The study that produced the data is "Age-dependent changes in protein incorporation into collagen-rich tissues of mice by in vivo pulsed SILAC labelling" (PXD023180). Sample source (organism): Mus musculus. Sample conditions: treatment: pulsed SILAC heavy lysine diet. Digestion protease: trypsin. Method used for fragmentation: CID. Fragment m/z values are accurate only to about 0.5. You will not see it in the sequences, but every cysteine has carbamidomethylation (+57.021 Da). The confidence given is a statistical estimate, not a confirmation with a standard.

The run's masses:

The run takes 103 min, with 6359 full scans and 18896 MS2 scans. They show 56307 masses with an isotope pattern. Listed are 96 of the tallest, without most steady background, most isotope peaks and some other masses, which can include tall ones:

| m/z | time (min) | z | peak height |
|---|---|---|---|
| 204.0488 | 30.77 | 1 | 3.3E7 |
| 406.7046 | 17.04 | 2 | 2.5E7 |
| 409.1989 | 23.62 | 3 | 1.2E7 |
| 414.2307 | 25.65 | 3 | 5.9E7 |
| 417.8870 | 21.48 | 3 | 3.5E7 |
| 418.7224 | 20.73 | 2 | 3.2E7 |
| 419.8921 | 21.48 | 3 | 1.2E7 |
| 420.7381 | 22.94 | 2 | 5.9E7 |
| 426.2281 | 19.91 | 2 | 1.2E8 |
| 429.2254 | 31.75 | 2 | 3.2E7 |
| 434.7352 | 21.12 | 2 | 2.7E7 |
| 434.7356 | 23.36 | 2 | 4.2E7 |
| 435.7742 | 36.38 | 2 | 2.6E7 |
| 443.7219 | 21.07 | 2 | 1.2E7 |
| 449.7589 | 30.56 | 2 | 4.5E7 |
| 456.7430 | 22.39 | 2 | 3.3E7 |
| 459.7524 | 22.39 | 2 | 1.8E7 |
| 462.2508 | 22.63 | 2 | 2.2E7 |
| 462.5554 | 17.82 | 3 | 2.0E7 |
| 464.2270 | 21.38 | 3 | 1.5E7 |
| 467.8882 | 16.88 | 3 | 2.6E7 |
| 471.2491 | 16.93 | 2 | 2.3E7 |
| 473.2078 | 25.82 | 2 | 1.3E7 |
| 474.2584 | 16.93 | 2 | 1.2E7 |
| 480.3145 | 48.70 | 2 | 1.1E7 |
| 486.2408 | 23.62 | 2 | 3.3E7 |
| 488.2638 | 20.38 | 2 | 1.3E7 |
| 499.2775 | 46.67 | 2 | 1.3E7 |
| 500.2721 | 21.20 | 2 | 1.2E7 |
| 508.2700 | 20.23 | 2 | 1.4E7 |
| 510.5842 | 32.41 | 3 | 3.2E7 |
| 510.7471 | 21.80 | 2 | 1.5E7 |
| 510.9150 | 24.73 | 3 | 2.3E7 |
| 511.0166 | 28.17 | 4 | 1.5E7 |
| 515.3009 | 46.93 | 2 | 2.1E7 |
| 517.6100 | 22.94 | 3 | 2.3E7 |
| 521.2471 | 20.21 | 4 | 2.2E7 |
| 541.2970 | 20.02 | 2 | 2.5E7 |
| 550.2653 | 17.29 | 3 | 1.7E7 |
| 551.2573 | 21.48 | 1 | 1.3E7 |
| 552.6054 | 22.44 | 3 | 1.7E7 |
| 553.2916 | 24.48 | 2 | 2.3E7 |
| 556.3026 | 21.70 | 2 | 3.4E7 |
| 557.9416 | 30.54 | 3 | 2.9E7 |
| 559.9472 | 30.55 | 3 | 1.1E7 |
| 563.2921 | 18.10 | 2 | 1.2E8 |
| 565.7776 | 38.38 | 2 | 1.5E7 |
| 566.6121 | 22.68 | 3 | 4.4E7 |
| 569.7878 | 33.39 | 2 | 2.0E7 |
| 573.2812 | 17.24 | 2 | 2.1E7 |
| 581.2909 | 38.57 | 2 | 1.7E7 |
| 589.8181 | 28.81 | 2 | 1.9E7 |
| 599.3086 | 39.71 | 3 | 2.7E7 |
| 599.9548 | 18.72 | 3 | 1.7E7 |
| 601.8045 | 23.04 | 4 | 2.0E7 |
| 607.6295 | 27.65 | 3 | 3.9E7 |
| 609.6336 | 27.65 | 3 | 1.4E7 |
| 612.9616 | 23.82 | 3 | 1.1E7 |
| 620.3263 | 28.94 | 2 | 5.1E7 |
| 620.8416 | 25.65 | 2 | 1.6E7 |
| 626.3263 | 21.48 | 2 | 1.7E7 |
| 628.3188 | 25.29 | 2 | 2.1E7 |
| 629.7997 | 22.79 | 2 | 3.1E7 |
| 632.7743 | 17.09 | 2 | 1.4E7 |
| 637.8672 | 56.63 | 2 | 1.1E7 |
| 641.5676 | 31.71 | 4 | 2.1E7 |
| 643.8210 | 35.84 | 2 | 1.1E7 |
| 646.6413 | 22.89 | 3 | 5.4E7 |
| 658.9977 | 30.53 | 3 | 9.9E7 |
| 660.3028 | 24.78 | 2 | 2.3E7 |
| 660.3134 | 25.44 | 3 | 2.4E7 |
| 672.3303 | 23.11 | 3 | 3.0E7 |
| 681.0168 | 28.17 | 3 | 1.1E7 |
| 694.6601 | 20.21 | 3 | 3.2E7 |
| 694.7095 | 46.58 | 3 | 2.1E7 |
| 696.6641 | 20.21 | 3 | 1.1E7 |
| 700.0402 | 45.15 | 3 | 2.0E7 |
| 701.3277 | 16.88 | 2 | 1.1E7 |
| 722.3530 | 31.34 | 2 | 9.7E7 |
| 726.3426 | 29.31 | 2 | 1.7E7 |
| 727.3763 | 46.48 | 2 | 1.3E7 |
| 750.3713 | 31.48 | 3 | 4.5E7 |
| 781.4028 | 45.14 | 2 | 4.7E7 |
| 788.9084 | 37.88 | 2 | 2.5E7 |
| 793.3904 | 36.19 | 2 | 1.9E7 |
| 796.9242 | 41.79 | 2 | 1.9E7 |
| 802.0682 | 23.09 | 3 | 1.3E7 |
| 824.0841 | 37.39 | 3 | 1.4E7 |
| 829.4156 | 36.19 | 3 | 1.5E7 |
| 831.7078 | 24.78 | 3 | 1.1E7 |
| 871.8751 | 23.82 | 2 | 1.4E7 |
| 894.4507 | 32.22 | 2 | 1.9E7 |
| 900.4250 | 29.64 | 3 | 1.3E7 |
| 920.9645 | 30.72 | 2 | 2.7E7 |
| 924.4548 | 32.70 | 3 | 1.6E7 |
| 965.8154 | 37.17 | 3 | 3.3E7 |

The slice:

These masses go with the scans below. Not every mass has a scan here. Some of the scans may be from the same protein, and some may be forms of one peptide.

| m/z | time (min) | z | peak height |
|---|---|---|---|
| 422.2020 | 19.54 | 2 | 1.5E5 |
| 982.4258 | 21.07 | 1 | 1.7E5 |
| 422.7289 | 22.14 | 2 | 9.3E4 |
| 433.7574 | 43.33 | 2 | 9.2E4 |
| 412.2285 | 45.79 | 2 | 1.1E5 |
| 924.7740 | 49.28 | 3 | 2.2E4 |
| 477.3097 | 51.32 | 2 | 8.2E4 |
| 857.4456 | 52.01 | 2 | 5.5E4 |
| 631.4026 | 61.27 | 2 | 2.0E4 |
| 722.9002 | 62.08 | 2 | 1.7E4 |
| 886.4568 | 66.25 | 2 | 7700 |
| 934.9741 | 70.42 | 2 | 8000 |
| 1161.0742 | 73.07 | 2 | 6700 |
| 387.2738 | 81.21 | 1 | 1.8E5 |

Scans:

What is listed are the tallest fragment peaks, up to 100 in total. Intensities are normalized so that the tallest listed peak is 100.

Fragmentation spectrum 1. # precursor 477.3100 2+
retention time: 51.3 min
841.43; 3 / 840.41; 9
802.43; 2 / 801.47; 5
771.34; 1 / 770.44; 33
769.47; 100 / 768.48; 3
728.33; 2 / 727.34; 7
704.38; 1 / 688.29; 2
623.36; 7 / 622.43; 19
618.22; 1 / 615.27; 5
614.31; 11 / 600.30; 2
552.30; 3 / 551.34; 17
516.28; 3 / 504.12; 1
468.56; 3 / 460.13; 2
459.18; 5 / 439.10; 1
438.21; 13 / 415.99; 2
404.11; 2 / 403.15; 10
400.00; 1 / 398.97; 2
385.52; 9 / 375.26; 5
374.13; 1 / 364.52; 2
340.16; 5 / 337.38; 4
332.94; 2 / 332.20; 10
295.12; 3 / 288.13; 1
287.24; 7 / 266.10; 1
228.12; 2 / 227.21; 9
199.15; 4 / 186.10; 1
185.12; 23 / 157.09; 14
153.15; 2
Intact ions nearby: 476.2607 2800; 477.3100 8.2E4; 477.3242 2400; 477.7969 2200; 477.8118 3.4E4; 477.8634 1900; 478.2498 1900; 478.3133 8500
Peptide matches:
1. IAFAITAIK[Label:13C(6)] (99%)
Labelled peaks: y1 = 153.15, a2 = 157.09, b2 = 185.12, b3 = 332.20, y3 = 337.38, a4 = 375.26, y7(2+) = 385.52, b4 = 403.15, b4 13C = 404.11, y4 = 438.21, y4 13C = 439.10, b5 = 516.28, y5 = 551.34, y5 13C = 552.30, y6 = 622.43, y6 13C = 623.36, y7 = 769.47, y7 13C = 770.44, b8 = 801.47, b8 13C = 802.43, y8 = 840.41, y8 13C = 841.43

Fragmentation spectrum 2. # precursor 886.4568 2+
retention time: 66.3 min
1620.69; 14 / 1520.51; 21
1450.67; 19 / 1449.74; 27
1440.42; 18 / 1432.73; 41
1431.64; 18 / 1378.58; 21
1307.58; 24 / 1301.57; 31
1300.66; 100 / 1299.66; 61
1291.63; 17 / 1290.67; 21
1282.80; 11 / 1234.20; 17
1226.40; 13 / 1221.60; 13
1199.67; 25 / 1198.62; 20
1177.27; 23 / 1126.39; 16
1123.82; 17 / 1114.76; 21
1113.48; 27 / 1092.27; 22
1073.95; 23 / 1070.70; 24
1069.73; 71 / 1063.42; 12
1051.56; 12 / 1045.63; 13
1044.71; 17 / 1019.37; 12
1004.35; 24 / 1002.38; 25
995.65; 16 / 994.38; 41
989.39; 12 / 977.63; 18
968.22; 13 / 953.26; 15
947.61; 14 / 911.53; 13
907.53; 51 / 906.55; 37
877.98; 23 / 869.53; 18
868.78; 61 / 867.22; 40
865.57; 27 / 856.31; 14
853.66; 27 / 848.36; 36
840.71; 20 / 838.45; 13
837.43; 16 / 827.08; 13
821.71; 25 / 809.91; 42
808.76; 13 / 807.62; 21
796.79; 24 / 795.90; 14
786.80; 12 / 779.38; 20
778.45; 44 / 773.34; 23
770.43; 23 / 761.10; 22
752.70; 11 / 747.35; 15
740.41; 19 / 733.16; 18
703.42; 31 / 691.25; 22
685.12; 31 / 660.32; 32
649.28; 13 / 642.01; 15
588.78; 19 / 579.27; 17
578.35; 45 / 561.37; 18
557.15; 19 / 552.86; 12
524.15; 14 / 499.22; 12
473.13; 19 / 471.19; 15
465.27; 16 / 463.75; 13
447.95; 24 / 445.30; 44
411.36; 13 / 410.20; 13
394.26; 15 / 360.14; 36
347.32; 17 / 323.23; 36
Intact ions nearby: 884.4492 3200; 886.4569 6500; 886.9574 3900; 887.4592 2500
Peptide matches:
1. DEDITEYQSILAAAVK[Label:13C(6)] (99%)
Labelled peaks: y3 = 323.23, b3 = 360.14, y4 = 394.26, y5 = 465.27, b4 = 473.13, y6-NH3 = 561.37, y6 = 578.35, y6 13C = 579.27, b6 = 703.42, y8 = 778.45, y8 13C = 779.38, b7-H2O = 848.36, y9 = 906.55, b8 = 994.38, b9-H2O = 1063.42, y10 = 1069.73, y10 13C = 1070.70, y11 = 1198.62, y12 = 1299.66, b11 = 1307.58, b12 = 1378.58, b13-H2O = 1431.64, b13 = 1449.74, b13 13C = 1450.67

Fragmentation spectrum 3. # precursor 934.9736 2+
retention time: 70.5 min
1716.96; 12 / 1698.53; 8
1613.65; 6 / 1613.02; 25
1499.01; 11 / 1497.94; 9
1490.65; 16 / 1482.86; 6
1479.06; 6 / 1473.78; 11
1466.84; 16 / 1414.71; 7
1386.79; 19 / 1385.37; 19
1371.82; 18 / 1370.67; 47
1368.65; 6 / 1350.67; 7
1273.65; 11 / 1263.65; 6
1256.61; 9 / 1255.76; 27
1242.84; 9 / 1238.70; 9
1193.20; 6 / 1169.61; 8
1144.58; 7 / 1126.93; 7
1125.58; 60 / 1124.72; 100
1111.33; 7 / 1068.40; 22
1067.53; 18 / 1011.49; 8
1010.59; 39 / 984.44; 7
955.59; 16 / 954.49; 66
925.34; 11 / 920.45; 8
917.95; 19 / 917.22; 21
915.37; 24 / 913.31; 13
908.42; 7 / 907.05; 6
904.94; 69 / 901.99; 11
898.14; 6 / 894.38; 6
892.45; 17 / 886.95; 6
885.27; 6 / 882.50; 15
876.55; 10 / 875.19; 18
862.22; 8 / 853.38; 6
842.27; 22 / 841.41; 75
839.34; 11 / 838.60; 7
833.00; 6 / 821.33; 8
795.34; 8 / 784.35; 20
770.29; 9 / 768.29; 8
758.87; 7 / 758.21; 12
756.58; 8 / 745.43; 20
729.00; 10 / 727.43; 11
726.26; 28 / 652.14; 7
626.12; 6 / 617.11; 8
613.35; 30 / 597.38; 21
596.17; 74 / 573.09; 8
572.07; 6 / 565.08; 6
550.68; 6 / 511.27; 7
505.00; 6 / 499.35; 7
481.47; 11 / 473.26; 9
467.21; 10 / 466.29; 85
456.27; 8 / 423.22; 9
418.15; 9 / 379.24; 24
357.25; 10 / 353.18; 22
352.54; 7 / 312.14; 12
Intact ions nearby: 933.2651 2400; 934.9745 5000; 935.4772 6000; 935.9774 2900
Peptide matches:
1. EQLQDMGLIDLFSPEK[Label:13C(6)] (99%)
Labelled peaks: b3-H2O = 353.18, y3 = 379.24, y4 = 466.29, y4 13C = 467.21, b4 = 499.35, y5 = 613.35, b6 = 745.43, b7-H2O = 784.35, y7 = 841.41, y7 13C = 842.27, b8 = 915.37, y8 = 954.49, y8 13C = 955.59, b9-H2O = 1010.59, y9 = 1067.53, y10 = 1124.72, y10 13C = 1125.58, b11-H2O or y11-NH3 = 1238.70, y11 = 1255.76, y12 = 1370.67, y12 13C = 1371.82, b13-NH3 = 1473.78, b13 = 1490.65, b15 = 1716.96

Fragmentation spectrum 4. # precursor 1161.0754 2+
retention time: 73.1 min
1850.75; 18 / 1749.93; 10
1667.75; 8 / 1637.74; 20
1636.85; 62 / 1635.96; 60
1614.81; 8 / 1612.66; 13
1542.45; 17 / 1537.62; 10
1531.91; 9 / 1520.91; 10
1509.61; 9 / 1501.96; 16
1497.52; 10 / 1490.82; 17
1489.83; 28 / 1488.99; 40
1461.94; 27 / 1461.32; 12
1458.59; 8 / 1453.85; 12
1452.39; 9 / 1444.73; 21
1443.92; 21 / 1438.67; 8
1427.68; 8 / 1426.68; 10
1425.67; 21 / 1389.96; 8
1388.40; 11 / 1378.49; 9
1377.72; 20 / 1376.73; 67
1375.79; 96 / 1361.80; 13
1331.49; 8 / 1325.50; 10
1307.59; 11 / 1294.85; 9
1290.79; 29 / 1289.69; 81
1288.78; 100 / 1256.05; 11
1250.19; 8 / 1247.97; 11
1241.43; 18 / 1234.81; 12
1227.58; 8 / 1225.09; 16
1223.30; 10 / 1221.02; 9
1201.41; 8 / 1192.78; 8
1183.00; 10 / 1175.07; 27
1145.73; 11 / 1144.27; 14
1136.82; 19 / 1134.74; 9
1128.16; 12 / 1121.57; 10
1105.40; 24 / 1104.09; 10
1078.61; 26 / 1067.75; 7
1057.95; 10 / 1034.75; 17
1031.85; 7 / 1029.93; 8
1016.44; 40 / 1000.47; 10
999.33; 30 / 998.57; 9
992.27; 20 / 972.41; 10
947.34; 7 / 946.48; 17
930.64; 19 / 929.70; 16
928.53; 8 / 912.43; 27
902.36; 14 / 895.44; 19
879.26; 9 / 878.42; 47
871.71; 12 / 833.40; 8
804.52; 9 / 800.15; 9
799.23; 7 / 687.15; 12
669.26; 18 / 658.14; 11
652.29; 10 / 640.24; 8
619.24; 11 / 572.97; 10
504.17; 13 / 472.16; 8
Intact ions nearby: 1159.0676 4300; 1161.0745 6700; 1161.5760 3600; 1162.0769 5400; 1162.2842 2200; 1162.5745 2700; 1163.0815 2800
Peptide matches:
1. NDNDNIFLSPLSISTAFAM[Oxidation]TK[Label:13C(6)] (99%)
Labelled peaks: y5 = 619.24, b6-NH3 = 669.26, b7 = 833.40, y8 = 878.42, y8 13C = 879.26, b8-H2O = 928.53, b8 = 946.48, b8 13C = 947.34, b9-NH3 = 1016.44, y10 = 1078.61, y20(2+) = 1104.09, y12 = 1288.78, y12 13C = 1289.69, y13 = 1375.79, y13 13C = 1376.73, b13-H2O = 1425.67, b13-H2O 13C = 1426.68, b13 = 1443.92, b13 13C = 1444.73, y14 = 1488.99, y14 13C = 1489.83, b15-NH3 = 1614.81, y15 = 1635.96, y15 13C = 1636.85

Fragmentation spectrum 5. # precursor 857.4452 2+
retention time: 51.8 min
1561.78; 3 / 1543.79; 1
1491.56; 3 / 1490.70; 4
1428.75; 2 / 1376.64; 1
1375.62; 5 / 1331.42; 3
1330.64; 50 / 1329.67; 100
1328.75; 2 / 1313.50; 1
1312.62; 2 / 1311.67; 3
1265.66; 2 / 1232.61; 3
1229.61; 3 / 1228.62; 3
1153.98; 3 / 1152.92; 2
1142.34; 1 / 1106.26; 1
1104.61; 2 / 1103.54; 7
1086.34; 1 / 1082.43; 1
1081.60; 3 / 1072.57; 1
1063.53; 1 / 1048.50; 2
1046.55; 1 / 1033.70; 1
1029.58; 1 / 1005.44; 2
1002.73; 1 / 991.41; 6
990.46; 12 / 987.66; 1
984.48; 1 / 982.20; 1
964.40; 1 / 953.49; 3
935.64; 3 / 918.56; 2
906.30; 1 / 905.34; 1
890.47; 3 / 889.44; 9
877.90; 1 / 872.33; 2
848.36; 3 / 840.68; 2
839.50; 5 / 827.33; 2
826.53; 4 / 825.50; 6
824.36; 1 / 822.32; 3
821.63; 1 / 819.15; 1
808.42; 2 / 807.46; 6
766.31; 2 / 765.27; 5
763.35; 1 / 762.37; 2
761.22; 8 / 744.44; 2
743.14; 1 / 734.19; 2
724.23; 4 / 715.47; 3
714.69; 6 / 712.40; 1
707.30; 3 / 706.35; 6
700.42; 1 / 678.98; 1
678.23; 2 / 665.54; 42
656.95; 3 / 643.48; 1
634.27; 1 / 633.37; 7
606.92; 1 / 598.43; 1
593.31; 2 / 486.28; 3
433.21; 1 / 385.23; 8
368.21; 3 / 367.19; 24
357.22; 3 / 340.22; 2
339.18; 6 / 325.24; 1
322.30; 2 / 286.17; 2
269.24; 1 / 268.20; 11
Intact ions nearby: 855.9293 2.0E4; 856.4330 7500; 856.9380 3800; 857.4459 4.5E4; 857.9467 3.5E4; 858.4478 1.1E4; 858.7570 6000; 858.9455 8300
Peptide matches:
1. ALTVPELTQQM[Oxidation]FDAK[Label:13C(6)] (99%)
Labelled peaks: b3-H2O = 268.20, y3 = 339.18, a4 = 357.22, b4-H2O = 367.19, b4 = 385.23, y4 = 486.28, b6-H2O = 593.31, y5 = 633.37, y5 13C = 634.27, y11(2+) = 665.54, b7-H2O = 706.35, b7-H2O 13C = 707.30, y6 = 761.22, y6 13C = 762.37, b8-H2O = 807.46, b8-H2O 13C = 808.42, b8 = 825.50, y7 = 889.44, y7 13C = 890.47, b9-H2O = 935.64, b9 = 953.49, y8 = 990.46, y8 13C = 991.41, b10 = 1081.60, b10 13C = 1082.43, y9 = 1103.54, y9 13C = 1104.61, b11 = 1228.62, b11 13C = 1229.61, y10 = 1232.61, y11-H2O = 1311.67, y11 = 1329.67, y11 13C = 1330.64, b12 = 1375.62, b12 13C = 1376.64, y12 = 1428.75, b13 = 1490.70, b13 13C = 1491.56, b14 = 1561.78

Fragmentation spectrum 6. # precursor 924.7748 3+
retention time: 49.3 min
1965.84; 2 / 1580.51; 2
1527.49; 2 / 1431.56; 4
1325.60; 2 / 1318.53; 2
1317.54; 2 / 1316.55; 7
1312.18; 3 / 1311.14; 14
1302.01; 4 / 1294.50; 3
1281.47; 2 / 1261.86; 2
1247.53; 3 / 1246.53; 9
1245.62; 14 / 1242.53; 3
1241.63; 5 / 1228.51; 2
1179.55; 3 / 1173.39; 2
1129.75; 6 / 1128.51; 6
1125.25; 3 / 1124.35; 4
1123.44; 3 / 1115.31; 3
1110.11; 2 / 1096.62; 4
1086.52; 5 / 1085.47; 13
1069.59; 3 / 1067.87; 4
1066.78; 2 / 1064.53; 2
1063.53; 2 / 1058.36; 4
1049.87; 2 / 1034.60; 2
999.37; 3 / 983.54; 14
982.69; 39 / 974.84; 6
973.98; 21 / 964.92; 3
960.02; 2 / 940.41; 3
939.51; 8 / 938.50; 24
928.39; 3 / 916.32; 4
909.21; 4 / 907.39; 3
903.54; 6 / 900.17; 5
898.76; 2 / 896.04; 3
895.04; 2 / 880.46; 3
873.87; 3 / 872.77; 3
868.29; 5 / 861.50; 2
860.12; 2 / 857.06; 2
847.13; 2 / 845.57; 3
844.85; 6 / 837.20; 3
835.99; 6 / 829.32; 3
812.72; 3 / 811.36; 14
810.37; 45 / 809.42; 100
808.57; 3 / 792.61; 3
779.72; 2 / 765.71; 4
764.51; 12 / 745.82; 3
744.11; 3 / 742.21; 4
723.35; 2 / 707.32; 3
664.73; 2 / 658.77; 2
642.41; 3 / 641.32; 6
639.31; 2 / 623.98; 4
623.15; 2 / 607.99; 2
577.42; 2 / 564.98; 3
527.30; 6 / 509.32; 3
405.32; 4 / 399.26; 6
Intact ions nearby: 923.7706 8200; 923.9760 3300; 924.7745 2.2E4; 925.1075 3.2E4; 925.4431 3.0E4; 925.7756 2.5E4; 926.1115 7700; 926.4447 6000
Peptide matches:
1. AYHEQLSVAEITNACFEPANQM[Oxidation]VK[Label:13C(6)] (99%)
Labelled peaks: y3 = 399.26, y4-H2O = 509.32, y4 = 527.30, y5 = 641.32, y5 13C = 642.41, y11(2+) = 658.77, b14(2+) = 764.51, y7 = 809.42, y7 13C = 810.37, b7 = 829.32, b8 = 928.39, y8 = 938.50, y8 13C = 939.51, b17(2+) = 982.69, y9 = 1085.47, y9 13C = 1086.52, b10 = 1128.51, y10-NH3 = 1228.51, b11 = 1241.63, b11 13C = 1242.53, y10 = 1245.62, y10 13C = 1246.53, y11 = 1316.55, y11 13C = 1317.54, b12-NH3 = 1325.60

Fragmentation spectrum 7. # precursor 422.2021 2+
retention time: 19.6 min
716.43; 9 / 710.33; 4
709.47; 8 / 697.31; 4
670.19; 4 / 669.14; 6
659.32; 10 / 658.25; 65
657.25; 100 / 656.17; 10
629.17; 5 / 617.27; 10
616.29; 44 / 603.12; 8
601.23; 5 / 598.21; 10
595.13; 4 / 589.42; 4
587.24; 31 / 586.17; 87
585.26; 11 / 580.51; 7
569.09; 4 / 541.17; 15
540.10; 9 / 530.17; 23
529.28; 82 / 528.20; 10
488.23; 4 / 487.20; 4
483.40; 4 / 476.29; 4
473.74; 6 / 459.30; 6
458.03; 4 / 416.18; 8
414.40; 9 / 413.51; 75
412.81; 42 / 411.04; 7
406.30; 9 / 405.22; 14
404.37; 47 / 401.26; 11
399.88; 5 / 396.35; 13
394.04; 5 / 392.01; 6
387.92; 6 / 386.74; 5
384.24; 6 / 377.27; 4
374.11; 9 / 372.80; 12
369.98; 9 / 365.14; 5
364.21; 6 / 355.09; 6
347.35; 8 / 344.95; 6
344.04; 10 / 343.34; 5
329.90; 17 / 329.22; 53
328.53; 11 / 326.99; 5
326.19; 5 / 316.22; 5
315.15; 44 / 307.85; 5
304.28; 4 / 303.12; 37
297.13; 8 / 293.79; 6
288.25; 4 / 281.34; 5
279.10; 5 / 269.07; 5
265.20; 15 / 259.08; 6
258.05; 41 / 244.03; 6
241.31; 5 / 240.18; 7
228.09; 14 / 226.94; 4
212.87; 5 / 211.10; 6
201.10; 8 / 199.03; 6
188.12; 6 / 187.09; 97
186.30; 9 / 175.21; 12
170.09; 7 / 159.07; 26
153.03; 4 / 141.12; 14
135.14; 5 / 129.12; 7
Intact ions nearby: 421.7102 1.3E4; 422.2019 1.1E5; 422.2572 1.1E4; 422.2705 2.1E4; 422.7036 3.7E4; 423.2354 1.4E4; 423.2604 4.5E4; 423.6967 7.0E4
Peptide matches:
1. GAEGPEQR (55%)
2. EQGPQER (35%)
3. GEAGPEQR (5%)
Labelled peaks (top candidate): b2 = 129.12, y1 = 175.21, b3 = 258.05, y4(2+) = 265.20, b4-H2O = 297.13, y2 = 303.12, b4 = 315.15, precursor-H2O(2+) = 413.51, y4 = 529.28, y4 13C = 530.17, b6 = 541.17, y5 = 586.17, y5 13C = 587.24, b7 = 669.14, y6-H2O = 697.31

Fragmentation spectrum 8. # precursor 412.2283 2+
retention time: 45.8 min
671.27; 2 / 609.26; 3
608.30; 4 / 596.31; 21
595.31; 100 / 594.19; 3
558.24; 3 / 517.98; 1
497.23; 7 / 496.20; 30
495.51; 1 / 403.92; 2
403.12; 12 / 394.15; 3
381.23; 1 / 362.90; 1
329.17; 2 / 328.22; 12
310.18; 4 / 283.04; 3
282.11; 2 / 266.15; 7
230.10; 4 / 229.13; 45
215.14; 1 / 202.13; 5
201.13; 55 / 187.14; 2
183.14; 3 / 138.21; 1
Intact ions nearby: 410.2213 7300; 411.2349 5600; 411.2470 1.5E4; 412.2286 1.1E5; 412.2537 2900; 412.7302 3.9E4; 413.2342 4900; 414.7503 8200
Peptide matches:
1. DLVDDLK[Label:13C(6)] (99%)
Labelled peaks: a2 = 201.13, b2 = 229.13, y2 = 266.15, b3-H2O = 310.18, b3 = 328.22, y3 = 381.23, precursor-H2O(2+) = 403.12, y4 = 496.20, y4 13C = 497.23, b5 = 558.24, y5 = 595.31, y5 13C = 596.31, b6 = 671.27

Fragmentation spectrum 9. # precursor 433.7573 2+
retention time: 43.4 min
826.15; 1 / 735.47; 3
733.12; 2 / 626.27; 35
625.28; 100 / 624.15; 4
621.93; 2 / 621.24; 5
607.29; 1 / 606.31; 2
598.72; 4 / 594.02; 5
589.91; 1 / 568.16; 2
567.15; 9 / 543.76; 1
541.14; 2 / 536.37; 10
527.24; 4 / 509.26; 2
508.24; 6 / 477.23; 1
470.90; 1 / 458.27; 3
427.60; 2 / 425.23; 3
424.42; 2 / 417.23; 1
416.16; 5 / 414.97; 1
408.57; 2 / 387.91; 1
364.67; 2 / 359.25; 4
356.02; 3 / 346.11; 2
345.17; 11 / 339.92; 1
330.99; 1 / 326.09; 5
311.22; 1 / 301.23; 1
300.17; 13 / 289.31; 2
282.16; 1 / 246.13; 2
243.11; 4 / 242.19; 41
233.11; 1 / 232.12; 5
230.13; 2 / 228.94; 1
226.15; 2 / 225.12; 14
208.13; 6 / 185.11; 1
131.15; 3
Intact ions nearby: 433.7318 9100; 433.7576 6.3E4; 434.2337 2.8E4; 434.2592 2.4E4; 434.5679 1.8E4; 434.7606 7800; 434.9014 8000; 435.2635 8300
Peptide matches:
1. LQPLDFK[Label:13C(6)] (90%)
Labelled peaks: b2-NH3 = 225.12, b2 = 242.19, y2 = 300.17, b5 = 567.15, b5 13C = 568.16, y5 = 625.28, y5 13C = 626.27, y6-H2O = 735.47

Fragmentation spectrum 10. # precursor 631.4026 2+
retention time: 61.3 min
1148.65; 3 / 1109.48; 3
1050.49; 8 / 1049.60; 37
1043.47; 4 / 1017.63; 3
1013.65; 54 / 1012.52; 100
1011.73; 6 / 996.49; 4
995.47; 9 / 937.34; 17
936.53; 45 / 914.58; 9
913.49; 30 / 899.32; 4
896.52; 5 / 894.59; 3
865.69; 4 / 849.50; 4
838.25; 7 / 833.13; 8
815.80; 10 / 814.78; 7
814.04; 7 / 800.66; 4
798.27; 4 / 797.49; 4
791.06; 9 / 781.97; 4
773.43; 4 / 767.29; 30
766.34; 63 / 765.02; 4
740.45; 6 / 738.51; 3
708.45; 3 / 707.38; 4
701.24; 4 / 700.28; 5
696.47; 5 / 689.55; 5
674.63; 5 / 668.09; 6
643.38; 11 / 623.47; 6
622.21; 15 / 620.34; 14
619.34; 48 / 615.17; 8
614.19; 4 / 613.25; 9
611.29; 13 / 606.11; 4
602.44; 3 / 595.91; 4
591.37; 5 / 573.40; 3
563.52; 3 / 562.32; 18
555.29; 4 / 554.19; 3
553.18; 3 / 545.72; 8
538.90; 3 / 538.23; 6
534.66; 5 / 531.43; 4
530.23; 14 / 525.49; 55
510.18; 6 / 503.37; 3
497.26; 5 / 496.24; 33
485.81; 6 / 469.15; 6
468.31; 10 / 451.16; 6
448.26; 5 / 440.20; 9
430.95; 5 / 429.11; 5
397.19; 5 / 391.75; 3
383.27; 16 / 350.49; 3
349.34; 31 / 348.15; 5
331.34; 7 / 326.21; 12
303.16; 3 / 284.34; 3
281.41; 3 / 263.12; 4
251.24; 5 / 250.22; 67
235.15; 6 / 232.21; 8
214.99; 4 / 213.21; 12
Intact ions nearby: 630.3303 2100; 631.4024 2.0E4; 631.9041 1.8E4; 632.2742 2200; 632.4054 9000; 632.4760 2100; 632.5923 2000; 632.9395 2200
Peptide matches:
1. IVIGLFGNVVPK[Label:13C(6)] (99%)
Labelled peaks: b2 = 213.21, y2-H2O = 232.21, y2 = 250.22, b3 = 326.21, y3 = 349.34, y3 13C = 350.49, b4 = 383.27, y8(2+) = 440.20, y4 = 448.26, a5 = 468.31, b5 = 496.24, b5 13C = 497.26, y10(2+) = 525.49, y5 = 562.32, y5 13C = 563.52, y6 = 619.34, y6 13C = 620.34, precursor-H2O(2+) = 622.21, b6 = 643.38, y7 = 766.34, y7 13C = 767.29, b8-NH3 = 797.49, b9-NH3 = 896.52, b9 = 913.49, b9 13C = 914.58, y9 = 936.53, y9 13C = 937.34, b10-NH3 = 995.47, b10-NH3 13C = 996.49, b10 = 1012.52, b10 13C = 1013.65, y10 = 1049.60, y10 13C = 1050.49, y11 = 1148.65

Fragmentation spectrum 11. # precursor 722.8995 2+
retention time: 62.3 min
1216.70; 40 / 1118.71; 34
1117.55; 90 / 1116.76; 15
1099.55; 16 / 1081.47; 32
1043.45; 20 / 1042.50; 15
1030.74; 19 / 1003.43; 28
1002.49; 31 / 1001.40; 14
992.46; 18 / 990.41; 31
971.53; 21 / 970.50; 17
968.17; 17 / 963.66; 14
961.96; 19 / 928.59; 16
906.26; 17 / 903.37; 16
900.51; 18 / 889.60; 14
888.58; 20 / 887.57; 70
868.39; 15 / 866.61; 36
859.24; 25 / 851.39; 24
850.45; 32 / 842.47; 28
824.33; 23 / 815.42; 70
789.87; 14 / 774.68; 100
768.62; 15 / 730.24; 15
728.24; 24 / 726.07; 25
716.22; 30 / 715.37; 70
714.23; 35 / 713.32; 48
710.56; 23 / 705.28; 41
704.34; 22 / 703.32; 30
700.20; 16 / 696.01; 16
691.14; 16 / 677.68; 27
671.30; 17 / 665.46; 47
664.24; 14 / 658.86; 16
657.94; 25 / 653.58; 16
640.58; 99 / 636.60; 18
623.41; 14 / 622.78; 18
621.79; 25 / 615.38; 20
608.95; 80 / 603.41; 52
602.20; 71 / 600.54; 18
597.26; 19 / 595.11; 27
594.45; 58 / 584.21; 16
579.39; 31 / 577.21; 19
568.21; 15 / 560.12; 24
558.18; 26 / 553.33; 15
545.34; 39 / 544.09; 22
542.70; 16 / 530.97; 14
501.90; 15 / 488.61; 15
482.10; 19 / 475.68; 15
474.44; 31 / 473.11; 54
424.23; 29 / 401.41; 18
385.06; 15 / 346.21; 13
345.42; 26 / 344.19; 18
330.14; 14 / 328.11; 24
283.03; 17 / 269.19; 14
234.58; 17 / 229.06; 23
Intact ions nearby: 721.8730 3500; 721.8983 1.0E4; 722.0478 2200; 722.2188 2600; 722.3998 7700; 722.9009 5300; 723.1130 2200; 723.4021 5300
Relative to scan 8, this peptide measures about 621.34 Da heavier. Recurring here: scan 8's b2, b3, b5 and b6. Shifted by that mass: scan 8's y2 to 887.57 (y8 here), y3 to 1002.49 (y9 here), y4 to 1117.55 (y10 here), y5 to 1216.70 (y11 here).
Peptide matches:
1. DLVDDLK[Label:13C(6)]SELTGK[Label:13C(6)] (99%)
Labelled peaks: b2 = 229.06, b3 = 328.11, y4 = 424.23, y9(2+) = 501.90, y5 = 553.33, b5 = 558.18, y11(2+) = 608.95, y6 = 640.58, y12(2+) = 665.46, b6 = 671.30, y7 = 774.68, y8 = 887.57, y8 13C = 888.58, y9 = 1002.49, y10 = 1117.55, y10 13C = 1118.71, y11 = 1216.70

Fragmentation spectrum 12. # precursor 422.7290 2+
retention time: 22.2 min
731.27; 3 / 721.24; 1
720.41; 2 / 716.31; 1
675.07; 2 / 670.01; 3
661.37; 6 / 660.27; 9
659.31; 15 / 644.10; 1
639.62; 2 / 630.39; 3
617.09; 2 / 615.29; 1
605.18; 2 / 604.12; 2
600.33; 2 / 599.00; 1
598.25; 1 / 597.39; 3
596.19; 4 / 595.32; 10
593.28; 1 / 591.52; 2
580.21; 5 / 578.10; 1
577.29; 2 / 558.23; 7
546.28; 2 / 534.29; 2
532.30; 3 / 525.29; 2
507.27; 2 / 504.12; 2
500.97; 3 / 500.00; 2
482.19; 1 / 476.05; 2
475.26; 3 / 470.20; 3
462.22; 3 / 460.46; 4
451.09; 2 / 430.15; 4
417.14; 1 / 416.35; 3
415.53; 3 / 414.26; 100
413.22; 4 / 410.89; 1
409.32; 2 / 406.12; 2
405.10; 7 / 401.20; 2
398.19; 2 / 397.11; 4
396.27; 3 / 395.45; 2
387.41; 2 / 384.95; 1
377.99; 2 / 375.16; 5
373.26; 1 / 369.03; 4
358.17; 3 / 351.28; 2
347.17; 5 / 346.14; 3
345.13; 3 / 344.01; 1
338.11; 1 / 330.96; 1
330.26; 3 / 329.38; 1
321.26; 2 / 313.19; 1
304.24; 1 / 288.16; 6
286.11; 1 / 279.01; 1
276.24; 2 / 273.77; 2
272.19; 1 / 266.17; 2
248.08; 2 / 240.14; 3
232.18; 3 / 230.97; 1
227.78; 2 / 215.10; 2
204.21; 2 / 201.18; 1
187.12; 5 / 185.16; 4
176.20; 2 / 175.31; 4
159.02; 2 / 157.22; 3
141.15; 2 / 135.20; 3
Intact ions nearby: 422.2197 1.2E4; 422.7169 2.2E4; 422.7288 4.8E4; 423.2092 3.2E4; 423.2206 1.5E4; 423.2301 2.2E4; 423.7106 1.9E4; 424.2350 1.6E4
Peptide matches:
1. LAQYESK[Label:13C(6)] (30%)
Labelled peaks: a2 = 157.22, b2 = 185.16, y2 = 240.14, y4 = 532.30, y6 = 731.27

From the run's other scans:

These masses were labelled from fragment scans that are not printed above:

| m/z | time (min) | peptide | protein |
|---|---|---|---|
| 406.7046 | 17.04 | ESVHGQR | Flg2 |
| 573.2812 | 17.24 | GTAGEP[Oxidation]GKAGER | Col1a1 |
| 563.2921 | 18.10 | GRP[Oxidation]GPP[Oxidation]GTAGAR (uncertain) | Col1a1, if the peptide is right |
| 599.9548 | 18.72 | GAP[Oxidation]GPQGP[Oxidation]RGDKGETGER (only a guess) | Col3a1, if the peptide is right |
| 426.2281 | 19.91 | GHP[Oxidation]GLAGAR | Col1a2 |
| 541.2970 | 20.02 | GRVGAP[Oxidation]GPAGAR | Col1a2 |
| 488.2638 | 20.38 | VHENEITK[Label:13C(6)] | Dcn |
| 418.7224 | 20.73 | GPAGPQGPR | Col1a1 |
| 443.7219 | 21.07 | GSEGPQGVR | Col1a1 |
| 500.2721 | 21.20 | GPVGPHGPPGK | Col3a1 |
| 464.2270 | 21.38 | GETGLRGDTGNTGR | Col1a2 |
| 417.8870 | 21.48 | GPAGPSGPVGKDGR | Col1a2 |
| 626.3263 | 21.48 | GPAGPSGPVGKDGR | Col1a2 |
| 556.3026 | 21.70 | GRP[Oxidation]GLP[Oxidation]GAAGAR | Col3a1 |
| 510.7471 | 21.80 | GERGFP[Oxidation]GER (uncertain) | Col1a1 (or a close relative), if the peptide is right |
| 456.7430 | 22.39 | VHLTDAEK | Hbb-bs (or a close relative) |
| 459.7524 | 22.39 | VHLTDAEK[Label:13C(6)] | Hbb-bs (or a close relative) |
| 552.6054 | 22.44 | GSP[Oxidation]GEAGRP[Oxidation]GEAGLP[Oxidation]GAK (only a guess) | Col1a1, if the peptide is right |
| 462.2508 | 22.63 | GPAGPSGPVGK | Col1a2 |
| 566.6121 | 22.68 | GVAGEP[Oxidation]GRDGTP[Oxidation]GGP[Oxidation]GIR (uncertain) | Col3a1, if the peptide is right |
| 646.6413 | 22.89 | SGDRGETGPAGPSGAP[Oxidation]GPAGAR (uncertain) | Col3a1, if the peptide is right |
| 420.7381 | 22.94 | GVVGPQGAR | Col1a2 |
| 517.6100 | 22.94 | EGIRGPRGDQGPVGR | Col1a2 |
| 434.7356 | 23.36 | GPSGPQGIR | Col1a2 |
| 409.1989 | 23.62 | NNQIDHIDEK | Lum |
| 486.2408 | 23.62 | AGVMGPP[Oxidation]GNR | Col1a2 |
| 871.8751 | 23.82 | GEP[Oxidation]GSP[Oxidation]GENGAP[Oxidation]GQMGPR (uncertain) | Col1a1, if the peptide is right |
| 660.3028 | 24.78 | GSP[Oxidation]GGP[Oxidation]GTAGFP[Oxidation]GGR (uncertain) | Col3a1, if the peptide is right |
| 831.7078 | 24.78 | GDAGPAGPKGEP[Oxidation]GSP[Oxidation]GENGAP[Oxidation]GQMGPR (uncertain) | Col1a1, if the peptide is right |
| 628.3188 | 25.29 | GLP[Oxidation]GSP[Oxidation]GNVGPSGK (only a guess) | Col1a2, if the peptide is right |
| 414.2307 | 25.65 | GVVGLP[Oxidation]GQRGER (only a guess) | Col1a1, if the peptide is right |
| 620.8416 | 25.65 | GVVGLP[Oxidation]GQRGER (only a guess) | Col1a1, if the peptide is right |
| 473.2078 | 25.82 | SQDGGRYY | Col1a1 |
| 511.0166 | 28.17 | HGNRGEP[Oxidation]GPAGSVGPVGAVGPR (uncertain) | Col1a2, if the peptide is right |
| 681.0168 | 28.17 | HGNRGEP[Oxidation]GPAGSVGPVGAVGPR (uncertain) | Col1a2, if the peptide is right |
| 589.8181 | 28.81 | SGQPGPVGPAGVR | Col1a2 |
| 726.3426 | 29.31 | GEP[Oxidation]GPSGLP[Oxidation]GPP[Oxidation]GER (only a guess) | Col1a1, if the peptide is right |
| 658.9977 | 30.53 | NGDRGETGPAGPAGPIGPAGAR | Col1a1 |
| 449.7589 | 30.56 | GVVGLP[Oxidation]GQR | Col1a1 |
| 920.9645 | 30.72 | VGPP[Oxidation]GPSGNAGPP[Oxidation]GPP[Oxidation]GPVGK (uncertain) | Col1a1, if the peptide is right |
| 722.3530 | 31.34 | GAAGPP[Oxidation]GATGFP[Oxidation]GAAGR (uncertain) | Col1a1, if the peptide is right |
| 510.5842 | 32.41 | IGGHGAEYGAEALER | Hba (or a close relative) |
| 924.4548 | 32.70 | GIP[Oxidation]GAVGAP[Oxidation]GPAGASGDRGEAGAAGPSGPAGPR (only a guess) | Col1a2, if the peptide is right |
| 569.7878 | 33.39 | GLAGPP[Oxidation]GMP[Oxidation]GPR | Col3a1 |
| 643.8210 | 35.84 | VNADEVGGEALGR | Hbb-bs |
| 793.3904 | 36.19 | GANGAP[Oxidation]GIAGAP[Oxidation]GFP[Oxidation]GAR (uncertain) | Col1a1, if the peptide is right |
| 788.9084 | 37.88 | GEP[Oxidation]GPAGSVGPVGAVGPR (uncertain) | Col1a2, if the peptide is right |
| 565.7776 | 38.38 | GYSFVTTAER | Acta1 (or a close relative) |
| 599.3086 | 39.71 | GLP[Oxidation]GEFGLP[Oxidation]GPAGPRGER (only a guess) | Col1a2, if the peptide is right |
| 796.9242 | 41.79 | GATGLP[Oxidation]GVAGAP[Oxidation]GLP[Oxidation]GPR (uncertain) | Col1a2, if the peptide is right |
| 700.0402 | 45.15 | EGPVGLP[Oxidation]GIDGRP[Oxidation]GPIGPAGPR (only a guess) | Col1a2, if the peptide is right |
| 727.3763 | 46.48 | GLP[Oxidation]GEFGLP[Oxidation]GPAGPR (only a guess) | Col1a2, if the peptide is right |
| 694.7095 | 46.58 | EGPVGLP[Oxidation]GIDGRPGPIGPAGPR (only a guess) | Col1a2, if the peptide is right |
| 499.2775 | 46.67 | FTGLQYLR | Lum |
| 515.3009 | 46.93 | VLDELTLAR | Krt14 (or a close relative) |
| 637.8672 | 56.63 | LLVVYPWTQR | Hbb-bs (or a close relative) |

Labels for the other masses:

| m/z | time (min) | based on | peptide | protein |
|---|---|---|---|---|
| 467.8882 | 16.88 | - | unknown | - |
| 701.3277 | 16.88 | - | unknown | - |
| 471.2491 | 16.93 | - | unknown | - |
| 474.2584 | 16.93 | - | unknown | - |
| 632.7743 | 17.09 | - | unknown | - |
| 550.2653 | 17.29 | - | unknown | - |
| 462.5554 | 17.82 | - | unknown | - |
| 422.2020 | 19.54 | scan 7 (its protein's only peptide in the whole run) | GAEGPEQR (uncertain) | Rb1cc1, if the peptide is right (rests on one peptide) |
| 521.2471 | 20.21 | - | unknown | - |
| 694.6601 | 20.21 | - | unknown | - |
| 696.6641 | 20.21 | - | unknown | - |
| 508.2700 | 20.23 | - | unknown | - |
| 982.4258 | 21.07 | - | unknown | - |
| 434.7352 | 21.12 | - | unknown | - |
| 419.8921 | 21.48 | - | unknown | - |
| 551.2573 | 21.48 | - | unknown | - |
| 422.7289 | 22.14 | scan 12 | LAQYESK[Label:13C(6)] (only a guess) | Eef1b, if the peptide is right |
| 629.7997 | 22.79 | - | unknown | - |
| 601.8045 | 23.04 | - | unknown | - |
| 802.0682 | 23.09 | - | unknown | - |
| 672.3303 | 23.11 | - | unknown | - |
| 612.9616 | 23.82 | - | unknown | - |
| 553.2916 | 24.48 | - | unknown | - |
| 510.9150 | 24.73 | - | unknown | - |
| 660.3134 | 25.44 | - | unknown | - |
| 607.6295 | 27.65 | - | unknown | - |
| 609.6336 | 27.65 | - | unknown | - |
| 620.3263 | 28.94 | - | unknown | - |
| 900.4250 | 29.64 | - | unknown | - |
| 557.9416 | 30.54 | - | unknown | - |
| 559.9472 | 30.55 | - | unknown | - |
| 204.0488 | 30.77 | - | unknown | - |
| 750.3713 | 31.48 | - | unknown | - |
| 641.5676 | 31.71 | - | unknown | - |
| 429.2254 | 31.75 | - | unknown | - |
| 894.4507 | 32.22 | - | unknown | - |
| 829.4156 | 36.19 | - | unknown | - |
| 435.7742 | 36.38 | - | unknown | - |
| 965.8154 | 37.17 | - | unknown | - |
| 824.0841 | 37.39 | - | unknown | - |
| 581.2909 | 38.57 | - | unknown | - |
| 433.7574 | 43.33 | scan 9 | LQPLDFK[Label:13C(6)] | Serpinc1 |
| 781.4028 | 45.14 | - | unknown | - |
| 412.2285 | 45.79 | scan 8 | DLVDDLK[Label:13C(6)] | Anxa5 |
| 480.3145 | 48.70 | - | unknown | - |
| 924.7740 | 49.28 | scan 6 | AYHEQLSVAEITNACFEPANQM[Oxidation]VK[Label:13C(6)] | Tuba1a (or a close relative) |
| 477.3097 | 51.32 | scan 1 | IAFAITAIK[Label:13C(6)] | Rps18 |
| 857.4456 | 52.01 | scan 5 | ALTVPELTQQM[Oxidation]FDAK[Label:13C(6)] | Tubb4b (or a close relative) |
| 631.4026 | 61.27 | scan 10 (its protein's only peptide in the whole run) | IVIGLFGNVVPK[Label:13C(6)] | Ppic (rests on one peptide) |
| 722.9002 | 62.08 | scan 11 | DLVDDLK[Label:13C(6)]SELTGK[Label:13C(6)] | Anxa5 |
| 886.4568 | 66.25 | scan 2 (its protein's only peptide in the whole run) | DEDITEYQSILAAAVK[Label:13C(6)] | Gstk1 (rests on one peptide) |
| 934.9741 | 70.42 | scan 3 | EQLQDMGLIDLFSPEK[Label:13C(6)] | Serpinc1 |
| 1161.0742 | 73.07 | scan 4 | NDNDNIFLSPLSISTAFAM[Oxidation]TK[Label:13C(6)] | Serpinc1 |
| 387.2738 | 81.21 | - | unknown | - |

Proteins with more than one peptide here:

- Scans 3, 4 and 9: 3 peptides of Antithrombin-III (Serpinc1, P32261). These scans cover residues 104-124, 203-209 and 366-381 of its 465 residues.
- Scans 8 and 11: 2 peptides of Annexin A5 (Anxa5, P48036). These scans cover residues 62-74 of its 319 residues.